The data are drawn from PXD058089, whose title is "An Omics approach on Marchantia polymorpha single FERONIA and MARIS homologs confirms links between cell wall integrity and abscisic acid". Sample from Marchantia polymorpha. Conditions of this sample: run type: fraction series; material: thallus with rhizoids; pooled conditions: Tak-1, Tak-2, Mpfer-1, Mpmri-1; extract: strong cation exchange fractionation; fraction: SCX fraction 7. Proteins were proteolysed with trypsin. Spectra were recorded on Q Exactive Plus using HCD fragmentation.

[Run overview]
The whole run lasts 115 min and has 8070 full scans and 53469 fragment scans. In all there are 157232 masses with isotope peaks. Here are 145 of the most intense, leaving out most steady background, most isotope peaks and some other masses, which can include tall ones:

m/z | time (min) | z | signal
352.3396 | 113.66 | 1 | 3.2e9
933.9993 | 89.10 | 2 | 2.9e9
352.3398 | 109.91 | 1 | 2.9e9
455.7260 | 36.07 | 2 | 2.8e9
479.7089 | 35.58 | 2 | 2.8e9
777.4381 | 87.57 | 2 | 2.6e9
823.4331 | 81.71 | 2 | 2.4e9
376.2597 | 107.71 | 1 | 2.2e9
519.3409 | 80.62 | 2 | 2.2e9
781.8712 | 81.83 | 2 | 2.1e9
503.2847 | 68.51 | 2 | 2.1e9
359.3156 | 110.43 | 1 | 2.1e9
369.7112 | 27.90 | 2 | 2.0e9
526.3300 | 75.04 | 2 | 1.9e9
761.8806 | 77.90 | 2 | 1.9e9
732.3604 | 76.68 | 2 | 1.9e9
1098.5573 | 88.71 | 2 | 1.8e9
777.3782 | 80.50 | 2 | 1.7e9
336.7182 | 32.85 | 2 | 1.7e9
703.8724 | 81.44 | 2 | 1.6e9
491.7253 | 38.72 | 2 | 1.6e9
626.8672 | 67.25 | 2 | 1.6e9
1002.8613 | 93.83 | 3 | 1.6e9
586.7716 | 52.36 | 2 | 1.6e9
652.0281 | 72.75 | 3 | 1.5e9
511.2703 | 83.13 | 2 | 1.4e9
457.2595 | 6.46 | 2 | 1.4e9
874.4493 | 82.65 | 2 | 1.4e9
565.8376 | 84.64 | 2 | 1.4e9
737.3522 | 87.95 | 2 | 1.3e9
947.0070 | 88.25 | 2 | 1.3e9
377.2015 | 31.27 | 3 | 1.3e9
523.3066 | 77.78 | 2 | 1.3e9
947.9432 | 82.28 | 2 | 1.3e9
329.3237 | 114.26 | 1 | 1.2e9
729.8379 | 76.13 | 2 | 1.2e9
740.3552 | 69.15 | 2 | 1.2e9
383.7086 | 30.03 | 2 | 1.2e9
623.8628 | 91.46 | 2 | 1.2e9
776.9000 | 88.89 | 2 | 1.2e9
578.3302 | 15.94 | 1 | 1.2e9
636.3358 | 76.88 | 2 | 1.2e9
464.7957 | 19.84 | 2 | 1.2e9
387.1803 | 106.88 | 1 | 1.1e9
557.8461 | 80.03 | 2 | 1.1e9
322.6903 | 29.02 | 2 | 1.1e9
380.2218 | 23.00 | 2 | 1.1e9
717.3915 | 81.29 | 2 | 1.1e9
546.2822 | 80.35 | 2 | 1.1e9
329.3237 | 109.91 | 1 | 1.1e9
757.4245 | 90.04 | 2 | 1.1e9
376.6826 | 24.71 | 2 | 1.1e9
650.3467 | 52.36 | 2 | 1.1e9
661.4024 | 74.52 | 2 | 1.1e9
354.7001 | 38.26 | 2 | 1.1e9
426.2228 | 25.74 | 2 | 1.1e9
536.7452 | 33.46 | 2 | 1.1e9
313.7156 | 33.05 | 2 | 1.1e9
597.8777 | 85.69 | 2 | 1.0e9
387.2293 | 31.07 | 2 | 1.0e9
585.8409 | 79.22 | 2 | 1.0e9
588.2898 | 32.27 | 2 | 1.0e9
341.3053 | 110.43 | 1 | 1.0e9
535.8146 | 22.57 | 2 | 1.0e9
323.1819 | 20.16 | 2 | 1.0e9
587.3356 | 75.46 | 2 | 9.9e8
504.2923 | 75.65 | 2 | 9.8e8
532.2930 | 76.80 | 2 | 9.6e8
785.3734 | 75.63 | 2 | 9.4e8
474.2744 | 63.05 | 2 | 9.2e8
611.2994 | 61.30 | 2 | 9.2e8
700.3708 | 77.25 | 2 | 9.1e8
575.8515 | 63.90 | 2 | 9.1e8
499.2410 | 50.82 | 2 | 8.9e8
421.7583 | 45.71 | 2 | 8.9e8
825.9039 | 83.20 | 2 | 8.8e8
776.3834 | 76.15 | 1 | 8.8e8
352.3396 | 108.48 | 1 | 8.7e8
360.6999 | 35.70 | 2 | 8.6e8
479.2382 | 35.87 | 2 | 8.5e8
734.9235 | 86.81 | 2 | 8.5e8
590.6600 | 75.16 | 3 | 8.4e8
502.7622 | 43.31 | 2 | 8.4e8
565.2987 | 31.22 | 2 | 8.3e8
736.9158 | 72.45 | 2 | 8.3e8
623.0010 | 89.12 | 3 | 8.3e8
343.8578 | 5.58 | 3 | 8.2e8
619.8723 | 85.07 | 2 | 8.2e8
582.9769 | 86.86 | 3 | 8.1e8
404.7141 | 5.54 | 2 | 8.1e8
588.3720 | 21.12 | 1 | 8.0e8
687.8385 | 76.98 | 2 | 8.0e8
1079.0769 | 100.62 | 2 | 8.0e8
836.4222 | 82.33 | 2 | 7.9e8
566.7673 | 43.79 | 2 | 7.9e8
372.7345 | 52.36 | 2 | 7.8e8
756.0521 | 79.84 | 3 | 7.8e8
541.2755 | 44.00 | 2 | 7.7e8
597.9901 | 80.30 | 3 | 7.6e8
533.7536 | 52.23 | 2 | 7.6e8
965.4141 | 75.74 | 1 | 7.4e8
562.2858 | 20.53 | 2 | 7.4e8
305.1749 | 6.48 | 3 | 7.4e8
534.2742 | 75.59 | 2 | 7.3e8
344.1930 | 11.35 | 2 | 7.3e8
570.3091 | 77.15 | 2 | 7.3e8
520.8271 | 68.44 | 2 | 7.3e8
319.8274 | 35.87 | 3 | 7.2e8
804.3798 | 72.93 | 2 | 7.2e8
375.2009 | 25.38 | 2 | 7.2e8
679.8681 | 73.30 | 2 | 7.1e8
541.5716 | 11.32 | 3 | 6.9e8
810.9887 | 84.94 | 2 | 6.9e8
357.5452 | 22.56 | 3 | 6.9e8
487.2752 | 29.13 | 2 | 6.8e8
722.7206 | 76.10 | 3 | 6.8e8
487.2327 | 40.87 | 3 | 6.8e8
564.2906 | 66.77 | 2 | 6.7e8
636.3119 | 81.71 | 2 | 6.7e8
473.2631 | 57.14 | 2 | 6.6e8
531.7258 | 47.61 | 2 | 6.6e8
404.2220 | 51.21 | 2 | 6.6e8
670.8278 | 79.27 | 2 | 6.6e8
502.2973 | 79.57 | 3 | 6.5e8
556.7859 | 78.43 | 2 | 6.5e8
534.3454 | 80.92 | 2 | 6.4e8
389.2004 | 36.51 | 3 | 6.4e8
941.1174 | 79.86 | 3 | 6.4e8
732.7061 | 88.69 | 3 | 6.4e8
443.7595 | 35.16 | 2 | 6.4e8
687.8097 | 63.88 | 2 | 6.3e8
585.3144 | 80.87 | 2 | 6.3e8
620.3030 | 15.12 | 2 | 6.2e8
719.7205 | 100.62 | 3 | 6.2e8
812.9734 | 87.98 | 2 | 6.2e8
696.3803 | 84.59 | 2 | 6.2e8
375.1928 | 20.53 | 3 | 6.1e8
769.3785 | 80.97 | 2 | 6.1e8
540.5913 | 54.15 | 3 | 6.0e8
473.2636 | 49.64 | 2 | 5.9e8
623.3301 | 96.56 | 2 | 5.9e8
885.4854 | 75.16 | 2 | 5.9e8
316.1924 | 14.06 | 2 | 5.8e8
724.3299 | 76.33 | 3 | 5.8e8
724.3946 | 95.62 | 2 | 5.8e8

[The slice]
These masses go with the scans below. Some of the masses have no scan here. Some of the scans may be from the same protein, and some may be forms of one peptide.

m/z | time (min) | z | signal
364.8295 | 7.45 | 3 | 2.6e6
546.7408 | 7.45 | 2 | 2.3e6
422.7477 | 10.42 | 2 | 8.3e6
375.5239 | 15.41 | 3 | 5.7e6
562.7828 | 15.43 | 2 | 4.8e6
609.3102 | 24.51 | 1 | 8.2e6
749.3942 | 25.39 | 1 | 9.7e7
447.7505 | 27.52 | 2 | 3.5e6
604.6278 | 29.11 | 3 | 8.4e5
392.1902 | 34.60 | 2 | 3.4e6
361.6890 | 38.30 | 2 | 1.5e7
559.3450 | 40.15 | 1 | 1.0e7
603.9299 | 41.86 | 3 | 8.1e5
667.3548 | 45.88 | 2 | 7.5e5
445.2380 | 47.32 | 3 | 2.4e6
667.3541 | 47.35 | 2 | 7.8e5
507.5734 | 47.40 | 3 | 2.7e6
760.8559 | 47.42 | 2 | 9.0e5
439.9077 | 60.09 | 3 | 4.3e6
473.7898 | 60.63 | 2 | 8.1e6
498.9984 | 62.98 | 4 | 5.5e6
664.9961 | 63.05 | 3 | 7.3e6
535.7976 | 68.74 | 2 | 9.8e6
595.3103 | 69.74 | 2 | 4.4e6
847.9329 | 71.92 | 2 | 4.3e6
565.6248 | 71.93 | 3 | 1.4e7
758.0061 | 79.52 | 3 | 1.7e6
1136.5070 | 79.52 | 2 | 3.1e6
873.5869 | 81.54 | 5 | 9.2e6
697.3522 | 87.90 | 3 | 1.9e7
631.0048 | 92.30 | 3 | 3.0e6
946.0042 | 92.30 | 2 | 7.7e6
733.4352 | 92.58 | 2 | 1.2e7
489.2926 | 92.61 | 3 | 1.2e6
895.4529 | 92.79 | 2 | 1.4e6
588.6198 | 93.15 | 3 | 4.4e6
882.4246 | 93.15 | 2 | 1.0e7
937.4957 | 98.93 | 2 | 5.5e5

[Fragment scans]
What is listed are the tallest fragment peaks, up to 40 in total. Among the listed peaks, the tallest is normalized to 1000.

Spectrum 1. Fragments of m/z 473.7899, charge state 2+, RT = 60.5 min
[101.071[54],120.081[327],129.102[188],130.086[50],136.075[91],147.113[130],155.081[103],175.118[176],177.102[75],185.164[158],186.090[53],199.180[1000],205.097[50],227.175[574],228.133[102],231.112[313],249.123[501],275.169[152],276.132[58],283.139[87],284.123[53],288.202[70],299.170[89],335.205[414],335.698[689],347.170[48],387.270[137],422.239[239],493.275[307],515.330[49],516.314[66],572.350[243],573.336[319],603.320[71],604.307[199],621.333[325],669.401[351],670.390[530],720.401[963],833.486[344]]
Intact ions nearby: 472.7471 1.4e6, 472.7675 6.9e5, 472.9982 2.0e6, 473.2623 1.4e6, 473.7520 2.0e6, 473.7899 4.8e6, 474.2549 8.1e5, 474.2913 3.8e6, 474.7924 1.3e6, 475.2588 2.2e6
Peptide: ILVQAFGAK
Assignment confidence: 0.99
Other candidates: none found
Protein: Cysteine synthase (AXG93_1913s1090, A0A176WIG9)
Peak annotations: a2 199.180 | y7 720.401 | b2 227.175 | y8 833.486 | immonium F 120.081 | y6 621.333 | y5 493.275 | y4 422.239 | y6-17 604.307 | y1-18 129.102 | y3 275.169 | y1 147.113 | VQ internal 228.133 | VQA internal 299.170 | FG-28 internal 177.102 | AFG internal 276.132 | immonium Q 101.071 | FG internal 205.097 | y1-17 130.086 | QAF internal 347.170
Another precursor seems to contribute: EFPGQVLR [z=2] - y1 175.118 | y2 288.202 | y3 387.270 | y4 515.330 | y5 572.350 | y6 669.401

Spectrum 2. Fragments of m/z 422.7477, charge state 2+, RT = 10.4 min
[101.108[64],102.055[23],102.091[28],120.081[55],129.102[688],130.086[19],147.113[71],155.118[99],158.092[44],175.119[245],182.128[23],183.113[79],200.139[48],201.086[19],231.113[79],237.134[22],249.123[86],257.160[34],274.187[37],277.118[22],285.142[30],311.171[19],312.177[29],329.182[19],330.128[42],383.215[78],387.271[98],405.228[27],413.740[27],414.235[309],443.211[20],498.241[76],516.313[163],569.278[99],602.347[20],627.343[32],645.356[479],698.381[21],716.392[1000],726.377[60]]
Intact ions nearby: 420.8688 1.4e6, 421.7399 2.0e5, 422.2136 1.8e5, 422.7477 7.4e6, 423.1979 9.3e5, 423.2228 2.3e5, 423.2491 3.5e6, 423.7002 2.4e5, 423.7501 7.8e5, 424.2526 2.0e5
Peptide: KAEELVR
Assignment confidence: 0.99
Other candidates: none found
Protein: Cysteine synthase (AXG93_1913s1090, A0A176WIG9)
Peak annotations: y6 716.392 | y5 645.356 | prec-17^2 414.235 | y1 175.119 | y4 516.313 | y3 387.271 | b2-17 183.113 | a1 101.108 | b2 200.139 | y1-17 158.092 | AEE internal 330.128 | y2 274.187 | y2-17 257.160 | y5-18 627.343 | prec-18^2 413.740 | immonium E 102.055 | b2-18 182.128 | y6-18 698.381 | AEEL internal 443.211 | b3 329.182 | b3-18 311.171 | AE internal 201.086

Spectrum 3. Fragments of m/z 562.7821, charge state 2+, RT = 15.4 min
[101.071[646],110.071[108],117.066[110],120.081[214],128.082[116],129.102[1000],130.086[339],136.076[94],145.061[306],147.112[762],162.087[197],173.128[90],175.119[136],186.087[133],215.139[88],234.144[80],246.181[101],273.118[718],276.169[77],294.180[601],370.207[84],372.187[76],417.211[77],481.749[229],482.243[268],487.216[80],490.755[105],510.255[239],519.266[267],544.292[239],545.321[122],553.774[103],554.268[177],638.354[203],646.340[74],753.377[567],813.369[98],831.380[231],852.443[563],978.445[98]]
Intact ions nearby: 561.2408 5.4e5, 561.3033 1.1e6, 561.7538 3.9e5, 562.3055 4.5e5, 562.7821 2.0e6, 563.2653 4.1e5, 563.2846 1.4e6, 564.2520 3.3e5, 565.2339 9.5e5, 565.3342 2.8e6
Peptide: SGQVDKSEFK
Assignment confidence: 0.99
Other candidates: none found
Protein: EF-hand domain-containing protein (AXG93_2953s1030, A0A176WMY0)
Peak annotations: y1-18 129.102 | y1 147.112 | b3 273.118 | immonium Q 101.071 | y2 294.180 | y6 753.377 | y7 852.443 | y1-17 130.086 | b2 145.061 | y8-17^2 482.243 | y9^2 519.266 | y4 510.255 | b8 831.380 | y8-18^2 481.749 | immonium F 120.081 | y5 638.354 | prec-17^2 554.268 | GQ internal 186.087 | a2 117.066 | y8^2 490.755 | prec-18^2 553.774 | b8-18 813.369 | b9 978.445 | b5 487.216 | y2-18 276.169 | b4 372.187

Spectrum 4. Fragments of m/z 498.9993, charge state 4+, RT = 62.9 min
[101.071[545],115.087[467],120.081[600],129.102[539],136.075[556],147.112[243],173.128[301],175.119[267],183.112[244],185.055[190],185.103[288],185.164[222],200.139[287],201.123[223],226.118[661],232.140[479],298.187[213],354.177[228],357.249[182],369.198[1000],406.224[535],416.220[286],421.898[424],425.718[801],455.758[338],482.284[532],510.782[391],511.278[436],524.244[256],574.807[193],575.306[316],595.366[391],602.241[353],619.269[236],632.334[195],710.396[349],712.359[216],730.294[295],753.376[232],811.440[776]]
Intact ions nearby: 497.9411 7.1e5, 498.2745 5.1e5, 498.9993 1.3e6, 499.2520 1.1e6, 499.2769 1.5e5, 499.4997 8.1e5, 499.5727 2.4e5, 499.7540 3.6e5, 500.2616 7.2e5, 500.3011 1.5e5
Peptide: DDKQDQPQQVTDLLHGR
Assignment confidence: 0.99
Other candidates: none found
Protein: Cellulose synthase (AXG93_702s1210, A0A176W919)
Peak annotations: y3 369.198 | y7 811.440 | QP internal 226.118 | immonium Q 101.071 | y7^2 406.224 | y4 482.284 | y2 232.140 | y9-17^2 511.278 | y11^3 421.898 | y5 595.366 | y9-18^2 510.782 | b5 602.241 | y6 710.396 | y8^2 455.758 | y10-17^2 575.306 | VT-28 internal 173.128 | b6 730.294 | y3^2 185.103 | y1 175.119 | VT-18 internal 183.112 | QPQ internal 354.177 | VT internal 201.123 | y5^2 298.187 | y10-18^2 574.807

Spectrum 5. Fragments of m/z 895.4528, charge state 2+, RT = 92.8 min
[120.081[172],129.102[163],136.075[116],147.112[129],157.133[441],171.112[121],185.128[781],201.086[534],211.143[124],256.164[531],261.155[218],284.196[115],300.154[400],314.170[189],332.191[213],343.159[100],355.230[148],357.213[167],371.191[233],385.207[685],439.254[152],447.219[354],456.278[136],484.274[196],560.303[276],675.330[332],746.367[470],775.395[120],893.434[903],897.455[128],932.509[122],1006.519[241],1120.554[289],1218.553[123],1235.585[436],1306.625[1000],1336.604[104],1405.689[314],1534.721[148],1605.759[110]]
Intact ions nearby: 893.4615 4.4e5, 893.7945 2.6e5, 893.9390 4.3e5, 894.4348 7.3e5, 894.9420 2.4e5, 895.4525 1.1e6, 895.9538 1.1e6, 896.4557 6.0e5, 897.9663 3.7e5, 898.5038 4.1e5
Peptide: ALAEVADNIFADLDANK
Assignment confidence: 0.99
Other candidates: none found
Protein: EF-hand domain-containing protein (AXG93_2953s1030, A0A176WMY0)
Peak annotations: y12 1306.625 | y8 893.434 | b2 185.128 | b4 385.207 | AE internal 201.086 | b3 256.164 | y7 746.367 | a2 157.133 | y11 1235.585 | AEV internal 300.154 | y4 447.219 | y6 675.330 | y13 1405.689 | y10 1120.554 | y5 560.303 | y9 1006.519 | AEVA internal 371.191 | y2 261.155 | y3 332.191 | b5 484.274 | LAE internal 314.170 | immonium F 120.081 | a4 357.213 | y1-18 129.102 | y14 1534.721 | a5 456.278 | y1 147.112 | b9 897.455 | y11-17 1218.553 | VA internal 171.112 | y15 1605.759 | DNI internal 343.159

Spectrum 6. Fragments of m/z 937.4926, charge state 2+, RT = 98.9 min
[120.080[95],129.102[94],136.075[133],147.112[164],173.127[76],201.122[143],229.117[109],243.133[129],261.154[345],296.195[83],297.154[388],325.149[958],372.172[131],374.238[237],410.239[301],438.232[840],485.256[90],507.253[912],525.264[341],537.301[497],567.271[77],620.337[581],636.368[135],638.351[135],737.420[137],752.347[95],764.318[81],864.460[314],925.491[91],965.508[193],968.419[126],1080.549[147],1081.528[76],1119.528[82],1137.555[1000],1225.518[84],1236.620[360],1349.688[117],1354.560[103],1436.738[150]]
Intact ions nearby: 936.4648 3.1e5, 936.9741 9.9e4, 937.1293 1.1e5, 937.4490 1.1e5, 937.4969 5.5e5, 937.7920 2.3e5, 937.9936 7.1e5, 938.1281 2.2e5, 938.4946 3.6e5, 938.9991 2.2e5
Peptide: [-17.0265]-QNVLSLVGDTPMVYLNK
Assignment confidence: 0.99
Other candidates: none found
Protein: Cysteine synthase (AXG93_1913s1090, A0A176WIG9)
Peak annotations: y10 1137.555 | b3 325.149 | b5-18 507.253 | b4 438.232 | b6-18 620.337 | y4 537.301 | a3 297.154 | y11 1236.620 | y2 261.154 | b5 525.264 | y7 864.460 | a4 410.239 | y3 374.238 | y8 965.508 | y1 147.112 | y13 1436.738 | LS internal 201.122 | b7 737.420 | b6 638.351 | y5 636.368 | immonium Y 136.075 | y1-18 129.102 | LS-28 internal 173.127

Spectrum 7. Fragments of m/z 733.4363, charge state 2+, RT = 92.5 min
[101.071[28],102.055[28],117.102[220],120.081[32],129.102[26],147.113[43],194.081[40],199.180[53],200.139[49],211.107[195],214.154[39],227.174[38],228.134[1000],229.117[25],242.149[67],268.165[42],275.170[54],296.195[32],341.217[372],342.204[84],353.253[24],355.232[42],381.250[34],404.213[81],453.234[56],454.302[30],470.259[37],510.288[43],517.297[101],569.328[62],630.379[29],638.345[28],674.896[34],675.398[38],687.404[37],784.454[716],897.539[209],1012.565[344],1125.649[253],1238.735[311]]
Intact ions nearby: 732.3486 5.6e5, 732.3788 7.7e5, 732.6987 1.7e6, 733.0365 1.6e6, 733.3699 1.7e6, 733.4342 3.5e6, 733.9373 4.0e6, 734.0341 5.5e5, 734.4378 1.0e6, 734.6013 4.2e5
Peptide: VQLLDLPGIIEGAK
Assignment confidence: 0.99
Other candidates: none found
Protein: OBG-type G domain-containing protein (AXG93_3271s1090, A0A176VQN8)
Peak annotations: b2 228.134 | y8 784.454 | b3 341.217 | y10 1012.565 | y12 1238.735 | y11 1125.649 | y9 897.539 | b2-17 211.107 | y5 517.297 | LLD internal 342.204 | y4 404.213 | QL internal 242.149 | b5 569.328 | y3 275.170 | LL-28 internal 199.180 | a2 200.139 | y1 147.113 | PGIIE internal 510.288 | QLL internal 355.232 | LPG internal 268.165 | QL-28 internal 214.154 | y13-18^2+i 675.398 | LL internal 227.174 | y7 687.404 | QLLD internal 470.259 | y13-18^2 674.896 | LPGI internal 381.250 | b4 454.302 | y6 630.379 | immonium E 102.055 | immonium Q 101.071 | y1-18 129.102 | LD internal 229.117

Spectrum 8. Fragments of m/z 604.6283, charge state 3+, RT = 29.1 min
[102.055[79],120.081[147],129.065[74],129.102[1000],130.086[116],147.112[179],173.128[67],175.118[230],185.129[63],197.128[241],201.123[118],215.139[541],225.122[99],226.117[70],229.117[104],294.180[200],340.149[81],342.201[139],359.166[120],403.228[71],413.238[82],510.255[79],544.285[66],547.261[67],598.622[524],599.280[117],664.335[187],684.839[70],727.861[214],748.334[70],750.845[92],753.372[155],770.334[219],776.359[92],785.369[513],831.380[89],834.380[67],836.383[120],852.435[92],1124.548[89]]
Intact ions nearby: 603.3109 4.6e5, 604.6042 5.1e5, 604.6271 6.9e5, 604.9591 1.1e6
Against scan 3, this peptide measures about 687.31 Da heavier. Shared peaks include that scan's y1, y2, y4, y6 and y7.
Peptide: EIDSDKSGQVDKSEFK
Assignment confidence: 0.99
Other candidates: none found
Protein: EF-hand domain-containing protein (AXG93_2953s1030, A0A176WMY0)
Peak annotations: y1-18 129.102 | a2 215.139 | prec-18^3 598.622 | y14^2 785.369 | y13^2 727.861 | y2 294.180 | y1 147.112 | y6 753.372 | immonium F 120.081 | ID-28 internal 201.123 | y1-17 130.086 | ID internal 229.117 | b2-18 225.122 | y14-18^2 776.359 | y7 852.435 | b14-18^2 750.845 | y10 1124.548 | b3-18 340.149 | a1 102.055 | y4 510.255

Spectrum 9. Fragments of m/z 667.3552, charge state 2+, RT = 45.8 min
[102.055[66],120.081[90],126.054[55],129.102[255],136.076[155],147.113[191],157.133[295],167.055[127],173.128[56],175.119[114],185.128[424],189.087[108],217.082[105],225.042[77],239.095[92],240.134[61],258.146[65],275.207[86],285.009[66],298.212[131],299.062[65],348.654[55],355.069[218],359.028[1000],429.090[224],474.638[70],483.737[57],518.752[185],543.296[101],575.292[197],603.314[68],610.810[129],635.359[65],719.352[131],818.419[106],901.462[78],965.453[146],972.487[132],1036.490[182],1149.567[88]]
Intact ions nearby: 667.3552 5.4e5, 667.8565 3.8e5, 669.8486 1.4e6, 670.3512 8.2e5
Peptide: IALAM[+15.9949]VEDAEKK
Assignment confidence: 0.99
Other candidates: none found
Protein: Cysteine synthase (AXG93_1913s1090, A0A176WIG9)
Peak annotations: b2 185.128 | a2 157.133 | y1-18 129.102 | y10^2 575.292 | y1 147.113 | y9^2 518.752 | y9 1036.490 | y8 965.453 | y6 719.352 | b3 298.212 | y11^2 610.810 | y7 818.419 | y10-64^2 543.296 | y10 1149.567 | y2 275.207 | y8-64 901.462 | immonium E 102.055

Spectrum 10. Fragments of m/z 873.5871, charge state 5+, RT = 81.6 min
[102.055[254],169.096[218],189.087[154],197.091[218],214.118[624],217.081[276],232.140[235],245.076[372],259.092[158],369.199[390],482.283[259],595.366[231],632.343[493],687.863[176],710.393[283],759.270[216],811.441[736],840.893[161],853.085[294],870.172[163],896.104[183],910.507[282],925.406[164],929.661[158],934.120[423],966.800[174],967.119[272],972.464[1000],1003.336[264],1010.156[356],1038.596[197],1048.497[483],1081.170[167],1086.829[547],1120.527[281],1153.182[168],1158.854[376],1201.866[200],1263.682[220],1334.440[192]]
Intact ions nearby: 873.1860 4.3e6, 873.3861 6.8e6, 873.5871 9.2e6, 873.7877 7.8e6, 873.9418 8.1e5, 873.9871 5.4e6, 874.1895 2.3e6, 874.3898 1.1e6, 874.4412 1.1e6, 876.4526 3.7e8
Peptide: VNGDDEEEDTDDLDNEFNFRDDKQDQPQQVTDLLHGR via the M+2 peak
Assignment confidence: 0.95
Other candidates: none found
Protein: Cellulose synthase (AXG93_702s1210, A0A176W919)
Peak annotations: y24^3 972.464 | y7 811.441 | b2 214.118 | y27^3 1086.829 | y11^2 632.343 | y26^3 1048.497 | y23^3 934.120 | y3 369.199 | y29^3 1158.854 | DE internal 245.076 | y25^3 1010.156 | y21^3 853.085 | y6 710.393 | y8 910.507 | y28^3 1120.527 | DT internal 217.081 | b9 1003.336 | y4 482.283 | immonium E 102.055 | y2 232.140 | y5 595.366 | y11 1263.682 | b2-17 197.091 | b7 759.270 | y30^3 1201.866 | b12 1334.440 | y22^3 896.104 | y12-17^2 687.863 | EE internal 259.092 | DT-28 internal 189.087

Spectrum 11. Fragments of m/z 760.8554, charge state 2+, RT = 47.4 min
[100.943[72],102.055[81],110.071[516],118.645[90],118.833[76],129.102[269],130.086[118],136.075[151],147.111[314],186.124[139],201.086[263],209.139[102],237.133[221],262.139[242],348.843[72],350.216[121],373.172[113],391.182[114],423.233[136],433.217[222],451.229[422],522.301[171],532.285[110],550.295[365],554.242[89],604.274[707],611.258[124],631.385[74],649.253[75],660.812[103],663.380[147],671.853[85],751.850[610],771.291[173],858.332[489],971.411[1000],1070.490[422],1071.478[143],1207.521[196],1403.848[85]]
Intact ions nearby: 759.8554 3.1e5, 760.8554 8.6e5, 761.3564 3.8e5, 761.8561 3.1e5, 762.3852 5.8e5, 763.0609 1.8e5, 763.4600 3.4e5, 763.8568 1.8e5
Peptide: EAIHVISC[+57.0215]GYEDK
Assignment confidence: 0.99
Other candidates: none found
Protein: Cellulose synthase (AXG93_702s1210, A0A176W919)
Peak annotations: y8 971.411 | y10^2 604.274 | prec-18^2 751.850 | immonium H 110.071 | y7 858.332 | y9 1070.490 | b4 451.229 | b5 550.295 | y1 147.111 | y1-18 129.102 | b2 201.086 | y2 262.139 | b4-18 433.217 | HV internal 237.133 | y10 1207.521 | y6 771.291 | a5 522.301 | immonium Y 136.075 | b6 663.380 | a4 423.233 | y5 611.258 | IHV internal 350.216 | y1-17 130.086 | y3 391.182 | y3-18 373.172 | b5-18 532.285 | y11^2 660.812 | HV-28 internal 209.139 | y4 554.242 | a1 102.055

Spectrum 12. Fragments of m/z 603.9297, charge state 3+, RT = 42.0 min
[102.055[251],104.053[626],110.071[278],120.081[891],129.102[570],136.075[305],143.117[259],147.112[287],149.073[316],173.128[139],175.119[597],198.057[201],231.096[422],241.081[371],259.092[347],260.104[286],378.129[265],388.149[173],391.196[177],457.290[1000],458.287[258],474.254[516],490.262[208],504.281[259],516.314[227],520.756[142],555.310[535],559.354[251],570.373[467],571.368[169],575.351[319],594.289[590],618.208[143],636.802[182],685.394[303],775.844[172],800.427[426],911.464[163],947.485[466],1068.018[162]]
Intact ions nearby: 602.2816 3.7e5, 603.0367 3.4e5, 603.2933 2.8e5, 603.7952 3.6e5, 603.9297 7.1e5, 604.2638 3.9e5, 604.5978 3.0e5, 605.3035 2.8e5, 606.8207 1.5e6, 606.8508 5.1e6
Peptide: MQMM[+15.9949]MTEGGQHLSQGK
Assignment confidence: 0.50
Other candidates: MQM[+15.9949]MMTEGGQHLSQGK - 0.35
Protein: Cellulose synthase (AXG93_702s1210, A0A176W919)
Peak annotations, taking the likeliest candidate: immonium M 104.053 | y1-18 129.102 | y1 147.112 | b2 260.104 | immonium H 110.071 | immonium E 102.055 | y12^2 636.802 | y14^2 775.844 | y9 911.464 | y10^2 520.756
Another precursor seems to contribute: EEFDDLPGKR [z=2] - y1 175.119 | b2 259.092 | y5 570.373 | y6 685.394 | y7 800.427 | y8 947.485

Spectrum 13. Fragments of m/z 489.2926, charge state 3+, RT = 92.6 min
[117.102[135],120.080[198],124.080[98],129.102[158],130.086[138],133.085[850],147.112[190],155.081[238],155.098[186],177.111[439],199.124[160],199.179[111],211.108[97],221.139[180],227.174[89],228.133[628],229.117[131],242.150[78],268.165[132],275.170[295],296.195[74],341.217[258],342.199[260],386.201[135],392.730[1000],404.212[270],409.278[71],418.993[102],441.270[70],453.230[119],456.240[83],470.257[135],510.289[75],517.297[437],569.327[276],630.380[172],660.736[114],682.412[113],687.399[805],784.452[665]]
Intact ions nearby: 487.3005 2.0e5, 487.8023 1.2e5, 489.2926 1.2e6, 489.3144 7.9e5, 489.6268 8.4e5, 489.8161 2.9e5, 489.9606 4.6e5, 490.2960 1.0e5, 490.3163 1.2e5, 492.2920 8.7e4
Same neutral mass as scan 7, at another charge and at about the same time. The peaks in common include that scan's b5, y1, y3, y4, y5, y6, y7 and y8.
Peptide: VQLLDLPGIIEGAK
Assignment confidence: 0.99
Other candidates: none found
Protein: OBG-type G domain-containing protein (AXG93_3271s1090, A0A176VQN8)
Peak annotations: y8^2 392.730 | y7 687.399 | y8 784.452 | b2 228.133 | y5 517.297 | y3 275.170 | b5 569.327 | y4 404.212 | LLD internal 342.199 | b3 341.217 | PG internal 155.081 | y1 147.112 | y6 630.380 | y1-18 129.102 | y1-17 130.086 | y4-18 386.201 | QLLD internal 470.257 | LPG internal 268.165 | LD internal 229.117 | b6 682.412 | LL-28 internal 199.179 | b2-17 211.108 | LL internal 227.174 | QL internal 242.150 | PGIIE internal 510.289

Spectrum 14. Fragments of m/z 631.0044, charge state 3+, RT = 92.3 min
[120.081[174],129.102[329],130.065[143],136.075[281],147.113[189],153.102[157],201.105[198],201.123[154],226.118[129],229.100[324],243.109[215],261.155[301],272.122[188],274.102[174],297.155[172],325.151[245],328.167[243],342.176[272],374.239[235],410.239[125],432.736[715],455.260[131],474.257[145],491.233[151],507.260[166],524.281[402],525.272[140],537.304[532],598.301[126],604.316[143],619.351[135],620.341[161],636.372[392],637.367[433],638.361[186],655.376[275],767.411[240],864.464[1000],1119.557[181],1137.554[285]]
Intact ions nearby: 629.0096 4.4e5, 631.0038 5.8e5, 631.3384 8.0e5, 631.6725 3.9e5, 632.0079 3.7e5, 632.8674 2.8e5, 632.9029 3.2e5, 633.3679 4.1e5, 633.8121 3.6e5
Against scan 6, the neutral mass is about 17.02 Da heavier. The peaks in common include scan 6's y1, y2, y3, y4, y5, y7 and y10. Moved by the same mass: scan 6's b3 to 342.176, b4 to 455.260, b6 to 655.376.
Peptide: QNVLSLVGDTPMVYLNK
Assignment confidence: 0.99
Other candidates: none found
Protein: Cysteine synthase (AXG93_1913s1090, A0A176WIG9)
Peak annotations: y7 864.464 | y7^2 432.736 | y4 537.304 | b6-18 637.367 | b5-18 524.281 | y5 636.372 | y1-18 129.102 | PM internal 229.100 | y2 261.155 | y10 1137.554 | immonium Y 136.075 | b6 655.376 | b3 342.176 | b3-17 325.151 | PMV internal 328.167 | y6 767.411 | y3 374.239 | b2 243.109 | PM-28 internal 201.105 | y1 147.113 | VGD internal 272.122 | y10-18 1119.557 | GDT internal 274.102 | MVYL internal 507.260 | LS internal 201.123 | PMVY internal 491.233 | y8-18^2 474.257 | PMVYL internal 604.316 | b5-17 525.272 | b4 455.260

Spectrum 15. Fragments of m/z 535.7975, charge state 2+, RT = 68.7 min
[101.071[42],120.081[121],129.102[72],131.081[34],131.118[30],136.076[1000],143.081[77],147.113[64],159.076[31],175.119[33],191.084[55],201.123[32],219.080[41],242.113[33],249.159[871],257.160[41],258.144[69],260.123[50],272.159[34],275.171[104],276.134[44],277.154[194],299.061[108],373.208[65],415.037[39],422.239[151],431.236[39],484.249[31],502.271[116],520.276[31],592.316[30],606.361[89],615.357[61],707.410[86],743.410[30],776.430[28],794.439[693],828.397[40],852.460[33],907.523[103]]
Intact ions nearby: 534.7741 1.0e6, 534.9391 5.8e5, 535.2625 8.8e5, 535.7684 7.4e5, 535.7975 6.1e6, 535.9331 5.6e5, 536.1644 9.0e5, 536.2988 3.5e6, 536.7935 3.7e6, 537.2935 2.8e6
Peptide: YLSTALFQK
Assignment confidence: 0.99
Other candidates: none found
Protein: Cysteine synthase (AXG93_1913s1090, A0A176WIG9)
Peak annotations: immonium Y 136.076 | a2 249.159 | y7 794.439 | b2 277.154 | y3 422.239 | immonium F 120.081 | y2 275.171 | y8 907.523 | y5 606.361 | y6 707.410 | y1-18 129.102 | y2-17 258.144 | LSTA internal 373.208 | y1 147.113 | STA internal 260.123 | FQ internal 276.134 | immonium Q 101.071 | y2-18 257.160 | STA-18 internal 242.113 | LS internal 201.123 | y7-18 776.430

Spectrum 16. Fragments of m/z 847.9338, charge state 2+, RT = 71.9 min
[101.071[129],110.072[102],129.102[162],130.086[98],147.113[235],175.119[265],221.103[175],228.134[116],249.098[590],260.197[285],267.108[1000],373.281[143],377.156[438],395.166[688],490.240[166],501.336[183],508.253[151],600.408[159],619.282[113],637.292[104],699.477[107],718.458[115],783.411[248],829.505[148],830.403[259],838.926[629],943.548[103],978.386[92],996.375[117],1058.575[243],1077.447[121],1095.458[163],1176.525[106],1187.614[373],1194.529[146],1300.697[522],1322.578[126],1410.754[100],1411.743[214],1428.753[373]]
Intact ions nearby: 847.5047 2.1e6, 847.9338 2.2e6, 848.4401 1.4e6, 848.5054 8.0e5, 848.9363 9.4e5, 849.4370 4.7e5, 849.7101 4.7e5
Peptide: EHQLEDEDVVQIIK
Assignment confidence: 0.99
Other candidates: none found
Protein: OBG-type G domain-containing protein (AXG93_3271s1090, A0A176VQN8)
Peak annotations: b2 267.108 | b3 395.166 | prec-18^2 838.926 | b2-18 249.098 | y11 1300.697 | b3-18 377.156 | y12 1428.753 | y10 1187.614 | y2 260.197 | y13^2 783.411 | y9 1058.575 | y1 147.113 | y12-17 1411.743 | y4 501.336 | b4-18 490.240 | b9 1095.458 | y1-18 129.102 | y5 600.408 | b4 508.253 | b10 1194.529 | y3 373.281 | immonium Q 101.071 | b11 1322.578 | b9-18 1077.447 | b8 996.375 | VQ internal 228.134 | b5-18 619.282 | y6 699.477 | b10-18 1176.525 | b5 637.292 | y8 943.548 | immonium H 110.072 | y12-18 1410.754 | y1-17 130.086 | b8-18 978.386

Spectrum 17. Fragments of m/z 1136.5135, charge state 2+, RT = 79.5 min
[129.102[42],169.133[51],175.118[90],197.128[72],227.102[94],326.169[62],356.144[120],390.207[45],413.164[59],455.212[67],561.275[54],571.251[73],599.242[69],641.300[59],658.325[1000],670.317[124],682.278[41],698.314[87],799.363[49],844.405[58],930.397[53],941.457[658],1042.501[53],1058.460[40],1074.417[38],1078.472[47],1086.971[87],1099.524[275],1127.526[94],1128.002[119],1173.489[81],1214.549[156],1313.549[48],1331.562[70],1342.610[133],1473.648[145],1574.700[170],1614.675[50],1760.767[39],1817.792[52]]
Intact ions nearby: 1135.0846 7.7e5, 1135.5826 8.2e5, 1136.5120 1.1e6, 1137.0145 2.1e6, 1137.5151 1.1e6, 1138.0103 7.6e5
Peptide: VPEEGWTMQDGTPWPGNNTR
Assignment confidence: 0.99
Other candidates: none found
Protein: Cellulose synthase (AXG93_702s1210, A0A176W919)
Peak annotations: y6 658.325 | y8 941.457 | y10 1099.524 | y14 1574.700 | y11 1214.549 | y13 1473.648 | y12 1342.610 | a6 670.317 | PEE internal 356.144 | prec-17^2 1128.002 | PE internal 227.102 | y1 175.118 | y19^2 1086.971 | b6 698.314 | b10 1173.489 | b2 197.128 | b12 1331.562 | PEEGW internal 599.242 | b4 455.212 | b3 326.169 | PEEG internal 413.164 | y6-17 641.300 | y7 844.405 | y5 561.275 | y9 1042.501 | b8 930.397 | y16 1817.792 | a2 169.133 | b14 1614.675 | b7 799.363 | b12-18 1313.549 | y3 390.207 | b9 1058.460 | y15 1760.767

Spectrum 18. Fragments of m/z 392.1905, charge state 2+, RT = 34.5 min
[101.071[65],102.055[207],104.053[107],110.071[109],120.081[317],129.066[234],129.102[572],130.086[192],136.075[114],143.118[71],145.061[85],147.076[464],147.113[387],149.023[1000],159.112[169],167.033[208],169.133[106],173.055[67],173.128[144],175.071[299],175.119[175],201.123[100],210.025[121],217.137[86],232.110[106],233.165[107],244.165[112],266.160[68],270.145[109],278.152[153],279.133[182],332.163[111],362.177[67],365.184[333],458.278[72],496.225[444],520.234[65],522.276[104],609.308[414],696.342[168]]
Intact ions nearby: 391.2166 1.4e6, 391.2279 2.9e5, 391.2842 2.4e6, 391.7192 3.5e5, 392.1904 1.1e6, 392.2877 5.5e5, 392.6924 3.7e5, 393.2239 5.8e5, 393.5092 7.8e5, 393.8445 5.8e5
Peptide: SSLMSMK
Assignment confidence: 0.99
Other candidates: none found
Protein: Cellulose synthase (AXG93_702s1210, A0A176W919)
Peak annotations: y1-18 129.102 | a2 147.076 | y4 496.225 | y5 609.308 | y1 147.113 | y3 365.184 | b2 175.071 | y1-17 130.086 | y6 696.342 | y2 278.152 | SLM internal 332.163 | b3-18 270.145 | immonium M 104.053

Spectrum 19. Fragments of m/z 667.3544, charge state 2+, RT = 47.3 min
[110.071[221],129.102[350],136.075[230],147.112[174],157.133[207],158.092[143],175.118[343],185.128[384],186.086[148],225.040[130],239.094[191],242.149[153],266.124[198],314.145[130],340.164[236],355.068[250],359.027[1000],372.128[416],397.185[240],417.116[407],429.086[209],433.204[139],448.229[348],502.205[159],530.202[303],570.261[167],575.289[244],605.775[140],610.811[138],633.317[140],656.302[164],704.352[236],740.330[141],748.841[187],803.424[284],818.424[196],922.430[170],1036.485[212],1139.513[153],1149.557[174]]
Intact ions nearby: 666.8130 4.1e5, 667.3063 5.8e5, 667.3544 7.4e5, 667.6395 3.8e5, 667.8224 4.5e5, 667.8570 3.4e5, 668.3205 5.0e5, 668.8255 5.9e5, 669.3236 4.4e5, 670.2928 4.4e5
Same precursor as scan 9. Shared peaks include that scan's b2, y1, y7, y9, y10^2 and y11^2.
Peptide: IALAM[+15.9949]VEDAEKK
Assignment confidence: 0.90
Other candidates: none found
Protein: Cysteine synthase (AXG93_1913s1090, A0A176WIG9)
Peak annotations: b2 185.128 | y1-18 129.102 | y10^2 575.289 | y9 1036.485 | a2 157.133 | y7 818.424 | y1 147.112 | y11^2 610.811

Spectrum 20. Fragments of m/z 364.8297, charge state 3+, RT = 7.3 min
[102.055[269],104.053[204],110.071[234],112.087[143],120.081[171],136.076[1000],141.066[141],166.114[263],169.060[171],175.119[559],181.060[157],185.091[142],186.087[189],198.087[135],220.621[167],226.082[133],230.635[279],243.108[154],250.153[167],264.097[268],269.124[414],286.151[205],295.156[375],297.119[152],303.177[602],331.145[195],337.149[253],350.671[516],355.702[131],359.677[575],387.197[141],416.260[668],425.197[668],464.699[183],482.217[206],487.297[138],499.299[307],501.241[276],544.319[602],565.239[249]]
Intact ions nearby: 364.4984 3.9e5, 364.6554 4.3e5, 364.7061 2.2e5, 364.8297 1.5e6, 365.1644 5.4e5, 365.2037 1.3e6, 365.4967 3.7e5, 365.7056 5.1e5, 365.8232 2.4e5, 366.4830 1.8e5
Peptide: ENMEEERR
Assignment confidence: 0.99
Other candidates: none found
Protein: Cysteine synthase (AXG93_1913s1090, A0A176WIG9)
Peak annotations: y6^2 425.197 | y5^2 359.677 | y1 175.119 | y5-18^2 350.671 | y4^2 295.156 | y3^2 230.635 | a1 102.055 | y2^2 166.114 | y7^2 482.217 | y4-18^2 286.151 | immonium M 104.053 | immonium R-17 112.087 | b2-18 226.082
Another precursor seems to contribute: ANGALGAR [z=2] - b2 186.087 | b3 243.108 | y3 303.177 | y4 416.260 | y5 487.297 | y6 544.319

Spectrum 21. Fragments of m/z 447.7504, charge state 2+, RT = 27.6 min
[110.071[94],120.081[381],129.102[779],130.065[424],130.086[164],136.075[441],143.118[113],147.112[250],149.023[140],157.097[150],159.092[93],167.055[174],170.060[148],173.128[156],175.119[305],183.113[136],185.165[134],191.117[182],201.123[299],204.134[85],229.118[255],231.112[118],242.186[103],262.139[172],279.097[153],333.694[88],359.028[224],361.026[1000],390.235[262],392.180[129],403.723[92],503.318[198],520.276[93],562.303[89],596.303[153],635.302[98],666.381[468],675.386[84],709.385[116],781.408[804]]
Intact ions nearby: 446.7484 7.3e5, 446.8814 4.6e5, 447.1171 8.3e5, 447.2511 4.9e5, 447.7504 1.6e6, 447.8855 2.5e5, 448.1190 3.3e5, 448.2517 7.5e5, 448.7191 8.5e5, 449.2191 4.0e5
Peptide: IDYLKDK
Assignment confidence: 0.99
Other candidates: none found
Protein: Cellulose synthase (AXG93_702s1210, A0A176W919)
Peak annotations: y6 781.408 | y1-18 129.102 | y5 666.381 | immonium Y 136.075 | a2 201.123 | y3 390.235 | b2 229.118 | y1 147.112 | y4 503.318 | y2 262.139 | y1-17 130.086 | b3 392.180 | DYLK internal 520.276 | y5^2 333.694

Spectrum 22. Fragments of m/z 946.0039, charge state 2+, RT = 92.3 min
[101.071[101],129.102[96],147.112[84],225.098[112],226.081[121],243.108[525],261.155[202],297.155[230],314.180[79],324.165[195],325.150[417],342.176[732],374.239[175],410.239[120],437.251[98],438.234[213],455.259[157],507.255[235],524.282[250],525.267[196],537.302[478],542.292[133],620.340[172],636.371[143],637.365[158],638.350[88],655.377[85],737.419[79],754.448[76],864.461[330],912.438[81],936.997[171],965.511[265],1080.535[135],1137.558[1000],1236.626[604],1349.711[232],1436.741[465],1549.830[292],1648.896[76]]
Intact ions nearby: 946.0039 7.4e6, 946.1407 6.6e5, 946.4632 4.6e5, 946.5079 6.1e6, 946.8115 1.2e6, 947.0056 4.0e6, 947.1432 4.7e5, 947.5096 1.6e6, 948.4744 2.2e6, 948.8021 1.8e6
The same neutral mass as scan 14, at another charge and at about the same time. Recurring here: scan 14's b6, y1, y2, y3, y4, y5, y7 and y10.
Peptide: QNVLSLVGDTPMVYLNK
Assignment confidence: 0.99
Other candidates: none found
Protein: Cysteine synthase (AXG93_1913s1090, A0A176WIG9)
Peak annotations: y10 1137.558 | b3 342.176 | y11 1236.626 | b2 243.108 | y4 537.302 | y13 1436.741 | b3-17 325.150 | y7 864.461 | y14 1549.830 | y8 965.511 | b5-18 524.282 | y12 1349.711 | b4-17 438.234 | y2 261.155 | b5-17 525.267 | b3-18 324.165 | y3 374.239 | prec-18^2 936.997 | b6-18 637.365 | b4 455.259 | y5 636.371 | y9 1080.535 | b5 542.292 | b2-17 226.081 | b2-18 225.098 | a1 101.071 | b4-18 437.251 | y1-18 129.102 | b6-17 638.350 | b6 655.377 | y1 147.112 | a3 314.180 | b7-17 737.419 | b7 754.448 | y15 1648.896

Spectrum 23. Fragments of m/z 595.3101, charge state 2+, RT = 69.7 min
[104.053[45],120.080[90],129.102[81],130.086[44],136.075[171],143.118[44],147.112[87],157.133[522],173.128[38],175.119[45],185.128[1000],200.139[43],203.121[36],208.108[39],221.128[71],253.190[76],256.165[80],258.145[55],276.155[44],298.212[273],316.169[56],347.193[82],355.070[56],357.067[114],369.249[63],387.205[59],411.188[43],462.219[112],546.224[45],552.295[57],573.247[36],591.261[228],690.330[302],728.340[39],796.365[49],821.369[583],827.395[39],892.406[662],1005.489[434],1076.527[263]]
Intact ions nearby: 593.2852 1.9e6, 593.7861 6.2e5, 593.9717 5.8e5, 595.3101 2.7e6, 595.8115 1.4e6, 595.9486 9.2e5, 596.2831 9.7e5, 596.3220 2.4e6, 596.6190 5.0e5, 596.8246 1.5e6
Against scan 19, this peptide measures about 144.09 Da lighter. The peaks in common include that scan's b2 and y1. Shifted by that mass: that scan's y9 to 892.406 (y8 here).
Peptide: IALAMVEDAEK
Assignment confidence: 0.99
Other candidates: none found
Protein: Cysteine synthase (AXG93_1913s1090, A0A176WIG9)
Peak annotations: b2 185.128 | y8 892.406 | y7 821.369 | a2 157.133 | y9 1005.489 | y6 690.330 | b3 298.212 | y10 1076.527 | y5 591.261 | y4 462.219 | y1 147.112 | y3 347.193 | y1-18 129.102 | ALA internal 256.165 | b4 369.249 | ALAM internal 387.205 | LAM internal 316.169 | y2-18 258.145 | immonium M 104.053 | y2 276.155 | y1-17 130.086 | y7^2 411.188 | y5-18 573.247

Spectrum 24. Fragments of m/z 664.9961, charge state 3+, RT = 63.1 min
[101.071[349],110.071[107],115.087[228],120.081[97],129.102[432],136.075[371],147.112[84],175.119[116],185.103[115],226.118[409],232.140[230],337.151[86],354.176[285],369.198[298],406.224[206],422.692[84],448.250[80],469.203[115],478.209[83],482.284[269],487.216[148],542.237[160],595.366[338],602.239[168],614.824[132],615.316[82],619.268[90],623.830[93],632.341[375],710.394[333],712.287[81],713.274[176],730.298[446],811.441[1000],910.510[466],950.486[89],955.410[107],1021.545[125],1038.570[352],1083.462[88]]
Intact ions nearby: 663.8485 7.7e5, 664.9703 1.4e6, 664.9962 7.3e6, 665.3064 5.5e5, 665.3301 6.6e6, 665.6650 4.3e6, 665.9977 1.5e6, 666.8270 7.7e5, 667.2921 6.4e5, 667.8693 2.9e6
Same neutral mass as scan 4, at another charge and at about the same time. Shared peaks include scan 4's y2, y3, y3^2, y4, y5, y6, y7 and y7^2.
Peptide: DDKQDQPQQVTDLLHGR
Assignment confidence: 0.99
Other candidates: none found
Protein: Cellulose synthase (AXG93_702s1210, A0A176W919)
Peak annotations: y7 811.441 | y8 910.510 | b6 730.298 | QP internal 226.118 | y11^2 632.341 | y9 1038.570 | immonium Q 101.071 | y5 595.366 | y6 710.394 | y3 369.198 | QPQ internal 354.176 | y4 482.284 | y2 232.140 | y7^2 406.224 | b6-17 713.274 | b5 602.239 | b9^2 542.237 | b4 487.216 | y9-17 1021.545 | y1 175.119 | b4-18 469.203 | y3^2 185.103 | b8 955.410 | immonium H 110.071 | y11-17^2 623.830 | b9 1083.462 | b8^2 478.209 | b6-18 712.287

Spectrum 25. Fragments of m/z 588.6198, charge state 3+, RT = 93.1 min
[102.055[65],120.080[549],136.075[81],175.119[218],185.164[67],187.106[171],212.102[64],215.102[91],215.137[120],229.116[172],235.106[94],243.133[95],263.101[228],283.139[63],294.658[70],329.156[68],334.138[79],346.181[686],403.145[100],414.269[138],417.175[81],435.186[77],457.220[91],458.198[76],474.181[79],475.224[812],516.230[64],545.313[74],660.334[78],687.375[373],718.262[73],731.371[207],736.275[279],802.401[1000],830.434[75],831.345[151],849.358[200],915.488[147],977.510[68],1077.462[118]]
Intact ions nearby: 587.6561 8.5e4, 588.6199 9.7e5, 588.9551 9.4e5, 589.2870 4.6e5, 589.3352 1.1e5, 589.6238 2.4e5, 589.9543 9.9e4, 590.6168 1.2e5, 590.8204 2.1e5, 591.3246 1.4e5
Peptide: FDATADDLIDVIEGNR
Assignment confidence: 0.99
Other candidates: none found
Protein: OBG-type G domain-containing protein (AXG93_3271s1090, A0A176VQN8)
Peak annotations: y7 802.401 | y4 475.224 | y3 346.181 | immonium F 120.080 | y6 687.375 | b7 736.275 | b2 263.101 | y1 175.119 | b8 849.358 | DL internal 229.116 | DV-28 internal 187.106 | b8-18 831.345 | y8 915.488 | b10 1077.462 | TADD internal 403.145 | a2 235.106 | DV internal 215.102 | b4-18 417.175 | b3 334.138 | b4 435.186 | y4-17 458.198 | b7-18 718.262 | y5^2 294.658 | y3-17 329.156 | immonium E 102.055
Another precursor seems to contribute: ELPNAYVFVADMPGLK [z=3] - b2 243.133 | y4 414.269 | y6 660.334 | y7 731.371 | y9 977.510

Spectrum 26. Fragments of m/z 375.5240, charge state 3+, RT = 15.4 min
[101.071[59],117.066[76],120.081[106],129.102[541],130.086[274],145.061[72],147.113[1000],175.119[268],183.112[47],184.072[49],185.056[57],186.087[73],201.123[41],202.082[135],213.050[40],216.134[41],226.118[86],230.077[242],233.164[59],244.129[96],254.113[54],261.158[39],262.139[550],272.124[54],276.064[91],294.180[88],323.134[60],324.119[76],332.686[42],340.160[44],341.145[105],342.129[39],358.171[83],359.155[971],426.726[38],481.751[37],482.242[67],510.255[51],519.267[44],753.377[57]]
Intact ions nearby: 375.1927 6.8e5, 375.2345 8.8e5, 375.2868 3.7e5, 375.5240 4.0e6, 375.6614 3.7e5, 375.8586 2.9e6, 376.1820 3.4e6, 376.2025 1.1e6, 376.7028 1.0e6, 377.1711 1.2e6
The same neutral mass as scan 3, at another charge and at about the same time. Recurring here: scan 3's b2, y1, y2, y4, y6 and y9^2.
Peptide: SGQVDKSEFK
Assignment confidence: 0.99
Other candidates: none found
Protein: EF-hand domain-containing protein (AXG93_2953s1030, A0A176WMY0)
Peak annotations: y1 147.113 | y1-18 129.102 | y1-17 130.086 | immonium F 120.081 | y2 294.180 | a2 117.066 | b2 145.061 | y8-17^2 482.242 | immonium Q 101.071 | y6 753.377 | y4 510.255 | y9^2 519.267 | y7^2 426.726 | y8-18^2 481.751

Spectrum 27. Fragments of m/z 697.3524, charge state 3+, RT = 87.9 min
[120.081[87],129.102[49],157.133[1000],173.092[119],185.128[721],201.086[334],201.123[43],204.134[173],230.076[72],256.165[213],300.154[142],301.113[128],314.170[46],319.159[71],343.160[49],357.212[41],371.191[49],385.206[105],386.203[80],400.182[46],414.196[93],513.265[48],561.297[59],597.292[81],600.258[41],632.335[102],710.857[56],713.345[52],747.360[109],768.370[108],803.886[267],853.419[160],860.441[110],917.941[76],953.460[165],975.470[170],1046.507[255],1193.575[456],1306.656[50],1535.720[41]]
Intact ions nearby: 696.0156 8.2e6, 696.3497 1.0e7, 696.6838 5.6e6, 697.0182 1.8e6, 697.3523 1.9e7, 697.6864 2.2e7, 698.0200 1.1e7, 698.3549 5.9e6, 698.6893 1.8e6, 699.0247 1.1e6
Relative to scan 5, the neutral mass is about 300.14 Da heavier. Shared peaks include that scan's b2, b3 and b4. Moved by the same mass: that scan's y2 to 561.297 (y5 here), y3 to 632.335 (y6 here), y4 to 747.360 (y7 here), y5 to 860.441 (y8 here), y6 to 975.470 (y9 here).
Peptide: ALAEVADNIFADLDANKDGK
Assignment confidence: 0.99
Other candidates: none found
Protein: EF-hand domain-containing protein (AXG93_2953s1030, A0A176WMY0)
Peak annotations: a2 157.133 | b2 185.128 | y11 1193.575 | AE internal 201.086 | y15^2 803.886 | y10 1046.507 | b3 256.165 | y2 204.134 | y9 975.470 | y18^2 953.460 | y16^2 853.419 | AEV internal 300.154 | ADN internal 301.113 | AE-28 internal 173.092 | y8 860.441 | y7 747.360 | y14^2 768.370 | b4 385.206 | y6 632.335 | ADNI internal 414.196 | immonium F 120.081 | y11^2 597.292 | y17^2 917.941 | DN internal 230.076 | y3 319.159 | y5 561.297 | y13^2 710.857 | y12 1306.656 | AEVA internal 371.191 | y1-18 129.102 | DNI internal 343.160 | LAE internal 314.170 | VADN internal 400.182 | a4 357.212 | y14 1535.720

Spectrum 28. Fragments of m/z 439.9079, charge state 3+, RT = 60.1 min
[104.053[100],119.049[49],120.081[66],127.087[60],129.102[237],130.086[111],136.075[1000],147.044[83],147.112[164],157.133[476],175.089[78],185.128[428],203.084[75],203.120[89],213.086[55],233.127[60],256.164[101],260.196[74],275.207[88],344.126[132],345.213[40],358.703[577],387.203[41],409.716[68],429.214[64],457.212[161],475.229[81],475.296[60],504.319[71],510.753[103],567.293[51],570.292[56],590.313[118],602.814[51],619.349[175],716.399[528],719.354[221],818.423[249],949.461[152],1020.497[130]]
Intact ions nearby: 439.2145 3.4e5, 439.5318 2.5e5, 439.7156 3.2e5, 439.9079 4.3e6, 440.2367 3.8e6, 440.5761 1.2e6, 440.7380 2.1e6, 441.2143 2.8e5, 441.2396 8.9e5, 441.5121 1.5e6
Relative to scan 19, this peptide measures about 15.99 Da lighter. Shared peaks include that scan's b2, y1 and y7. Shifted by that mass, divided by the ion's charge: that scan's y9 to 1020.497, y10^2 to 567.293, y11^2 to 602.814.
Peptide: IALAMVEDAEKK
Assignment confidence: 0.99
Other candidates: none found
Protein: Cysteine synthase (AXG93_1913s1090, A0A176WIG9)
Peak annotations: a2 157.133 | b2 185.128 | y7 818.423 | y1-18 129.102 | y6 719.354 | y1 147.112 | y8 949.461 | y9 1020.497 | y5 590.313 | y1-17 130.086 | y9^2 510.753 | ALA internal 256.164 | immonium M 104.053 | y2 275.207 | AM-28 internal 175.089 | AM internal 203.084 | y7^2 409.716 | y11^2 602.814 | y10^2 567.293 | ALAM internal 387.203

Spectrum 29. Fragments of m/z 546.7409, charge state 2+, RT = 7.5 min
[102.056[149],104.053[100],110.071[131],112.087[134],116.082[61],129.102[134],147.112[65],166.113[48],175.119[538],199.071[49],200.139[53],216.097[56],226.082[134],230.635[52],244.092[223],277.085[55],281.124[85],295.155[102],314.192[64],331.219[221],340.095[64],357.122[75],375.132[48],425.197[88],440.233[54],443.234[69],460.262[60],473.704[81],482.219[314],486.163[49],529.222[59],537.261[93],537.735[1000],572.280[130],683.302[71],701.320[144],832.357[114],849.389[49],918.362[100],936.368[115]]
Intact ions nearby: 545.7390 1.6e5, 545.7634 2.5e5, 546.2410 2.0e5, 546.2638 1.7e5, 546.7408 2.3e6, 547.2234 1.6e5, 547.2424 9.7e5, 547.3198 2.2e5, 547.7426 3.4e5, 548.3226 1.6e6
Same neutral mass as scan 20, in a different charge state and at about the same time. The peaks in common include that scan's y1, y4^2, y6^2 and y7^2.
Peptide: ENMEEERR
Assignment confidence: 0.99
Other candidates: none found
Protein: Cysteine synthase (AXG93_1913s1090, A0A176WIG9)
Peak annotations: prec-18^2 537.735 | y1 175.119 | y7^2 482.219 | b2 244.092 | y2 331.219 | a1 102.056 | y5-17 701.320 | b2-18 226.082 | immonium R-17 112.087 | y4-17 572.280 | y6-17 832.357 | y4^2 295.155 | b7 918.362 | immonium M 104.053 | y6^2 425.197 | y7-17^2 473.704 | b3-18 357.122 | y3-17 443.234 | y2-17 314.192 | y3 460.262 | a2 216.097 | y6 849.389 | b4-18 486.163 | b3 375.132

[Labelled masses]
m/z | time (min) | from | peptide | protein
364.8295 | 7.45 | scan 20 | ENMEEERR | Cysteine synthase (A0A176WIG9)
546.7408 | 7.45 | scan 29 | ENMEEERR | Cysteine synthase (A0A176WIG9)
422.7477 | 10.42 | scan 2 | KAEELVR | Cysteine synthase (A0A176WIG9)
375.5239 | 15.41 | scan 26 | SGQVDKSEFK | EF-hand domain-containing protein (A0A176WMY0)
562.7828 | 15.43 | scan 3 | SGQVDKSEFK | EF-hand domain-containing protein (A0A176WMY0)
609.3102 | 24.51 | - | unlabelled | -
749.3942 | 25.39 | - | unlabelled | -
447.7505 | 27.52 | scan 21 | IDYLKDK | Cellulose synthase (A0A176W919)
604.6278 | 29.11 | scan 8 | EIDSDKSGQVDKSEFK | EF-hand domain-containing protein (A0A176WMY0)
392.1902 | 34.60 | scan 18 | SSLMSMK | Cellulose synthase (A0A176W919)
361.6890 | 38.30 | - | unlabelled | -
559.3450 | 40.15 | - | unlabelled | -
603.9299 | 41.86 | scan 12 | MQMM[+15.9949]MTEGGQHLSQGK (site uncertain) | Cellulose synthase (A0A176W919)
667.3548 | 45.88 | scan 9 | IALAM[+15.9949]VEDAEKK | Cysteine synthase (A0A176WIG9)
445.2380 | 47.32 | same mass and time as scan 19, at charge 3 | IALAM[+15.9949]VEDAEKK | Cysteine synthase (A0A176WIG9)
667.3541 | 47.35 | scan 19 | IALAM[+15.9949]VEDAEKK | Cysteine synthase (A0A176WIG9)
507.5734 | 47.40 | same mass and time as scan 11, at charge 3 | EAIHVISC[+57.0215]GYEDK | Cellulose synthase (A0A176W919)
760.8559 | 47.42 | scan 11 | EAIHVISC[+57.0215]GYEDK | Cellulose synthase (A0A176W919)
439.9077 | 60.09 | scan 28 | IALAMVEDAEKK | Cysteine synthase (A0A176WIG9)
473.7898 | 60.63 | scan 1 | ILVQAFGAK | Cysteine synthase (A0A176WIG9)
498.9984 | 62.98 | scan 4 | DDKQDQPQQVTDLLHGR | Cellulose synthase (A0A176W919)
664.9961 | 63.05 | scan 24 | DDKQDQPQQVTDLLHGR | Cellulose synthase (A0A176W919)
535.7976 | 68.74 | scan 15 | YLSTALFQK | Cysteine synthase (A0A176WIG9)
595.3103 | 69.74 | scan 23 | IALAMVEDAEK | Cysteine synthase (A0A176WIG9)
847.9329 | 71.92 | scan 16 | EHQLEDEDVVQIIK | OBG-type G domain-containing protein (A0A176VQN8)
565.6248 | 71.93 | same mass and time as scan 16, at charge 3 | EHQLEDEDVVQIIK | OBG-type G domain-containing protein (A0A176VQN8)
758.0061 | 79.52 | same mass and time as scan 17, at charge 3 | VPEEGWTMQDGTPWPGNNTR | Cellulose synthase (A0A176W919)
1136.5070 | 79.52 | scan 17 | VPEEGWTMQDGTPWPGNNTR | Cellulose synthase (A0A176W919)
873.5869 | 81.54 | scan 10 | VNGDDEEEDTDDLDNEFNFRDDKQDQPQQVTDLLHGR via the M+2 peak | Cellulose synthase (A0A176W919)
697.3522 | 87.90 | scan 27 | ALAEVADNIFADLDANKDGK | EF-hand domain-containing protein (A0A176WMY0)
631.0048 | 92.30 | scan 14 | QNVLSLVGDTPMVYLNK | Cysteine synthase (A0A176WIG9)
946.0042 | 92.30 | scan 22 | QNVLSLVGDTPMVYLNK | Cysteine synthase (A0A176WIG9)
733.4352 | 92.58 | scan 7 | VQLLDLPGIIEGAK | OBG-type G domain-containing protein (A0A176VQN8)
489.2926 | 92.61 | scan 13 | VQLLDLPGIIEGAK | OBG-type G domain-containing protein (A0A176VQN8)
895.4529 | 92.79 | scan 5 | ALAEVADNIFADLDANK | EF-hand domain-containing protein (A0A176WMY0)
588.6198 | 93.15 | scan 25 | FDATADDLIDVIEGNR | OBG-type G domain-containing protein (A0A176VQN8)
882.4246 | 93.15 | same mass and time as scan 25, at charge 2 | FDATADDLIDVIEGNR | OBG-type G domain-containing protein (A0A176VQN8)
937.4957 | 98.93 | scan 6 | [-17.0265]-QNVLSLVGDTPMVYLNK | Cysteine synthase (A0A176WIG9)

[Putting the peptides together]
- Scans 1, 2, 6, 9, 14, 15, 19, 20, 22, 23, 28 and 29: 7 peptides of Cysteine synthase (AXG93_1913s1090, A0A176WIG9). These scans cover residues 154-170, 196-207, 254-262, 278-284, 449-457 and 461-468 of its 494 residues.
- Scans 3, 5, 8, 26 and 27: 4 peptides of EF-hand domain-containing protein (AXG93_2953s1030, A0A176WMY0). These scans cover residues 241-260 and 298-313 of its 341 residues.
- Scans 4, 10, 11, 12, 17, 18, 21 and 24: 7 peptides of Cellulose synthase (AXG93_702s1210, A0A176W919). These scans cover residues 96-132, 244-259, 460-466, 499-518, 739-745 and 780-792 of its 1108 residues.
- Scans 7, 13, 16 and 25: 3 peptides of OBG-type G domain-containing protein (AXG93_3271s1090, A0A176VQN8). These scans cover residues 114-127, 224-239 and 354-367 of its 379 residues.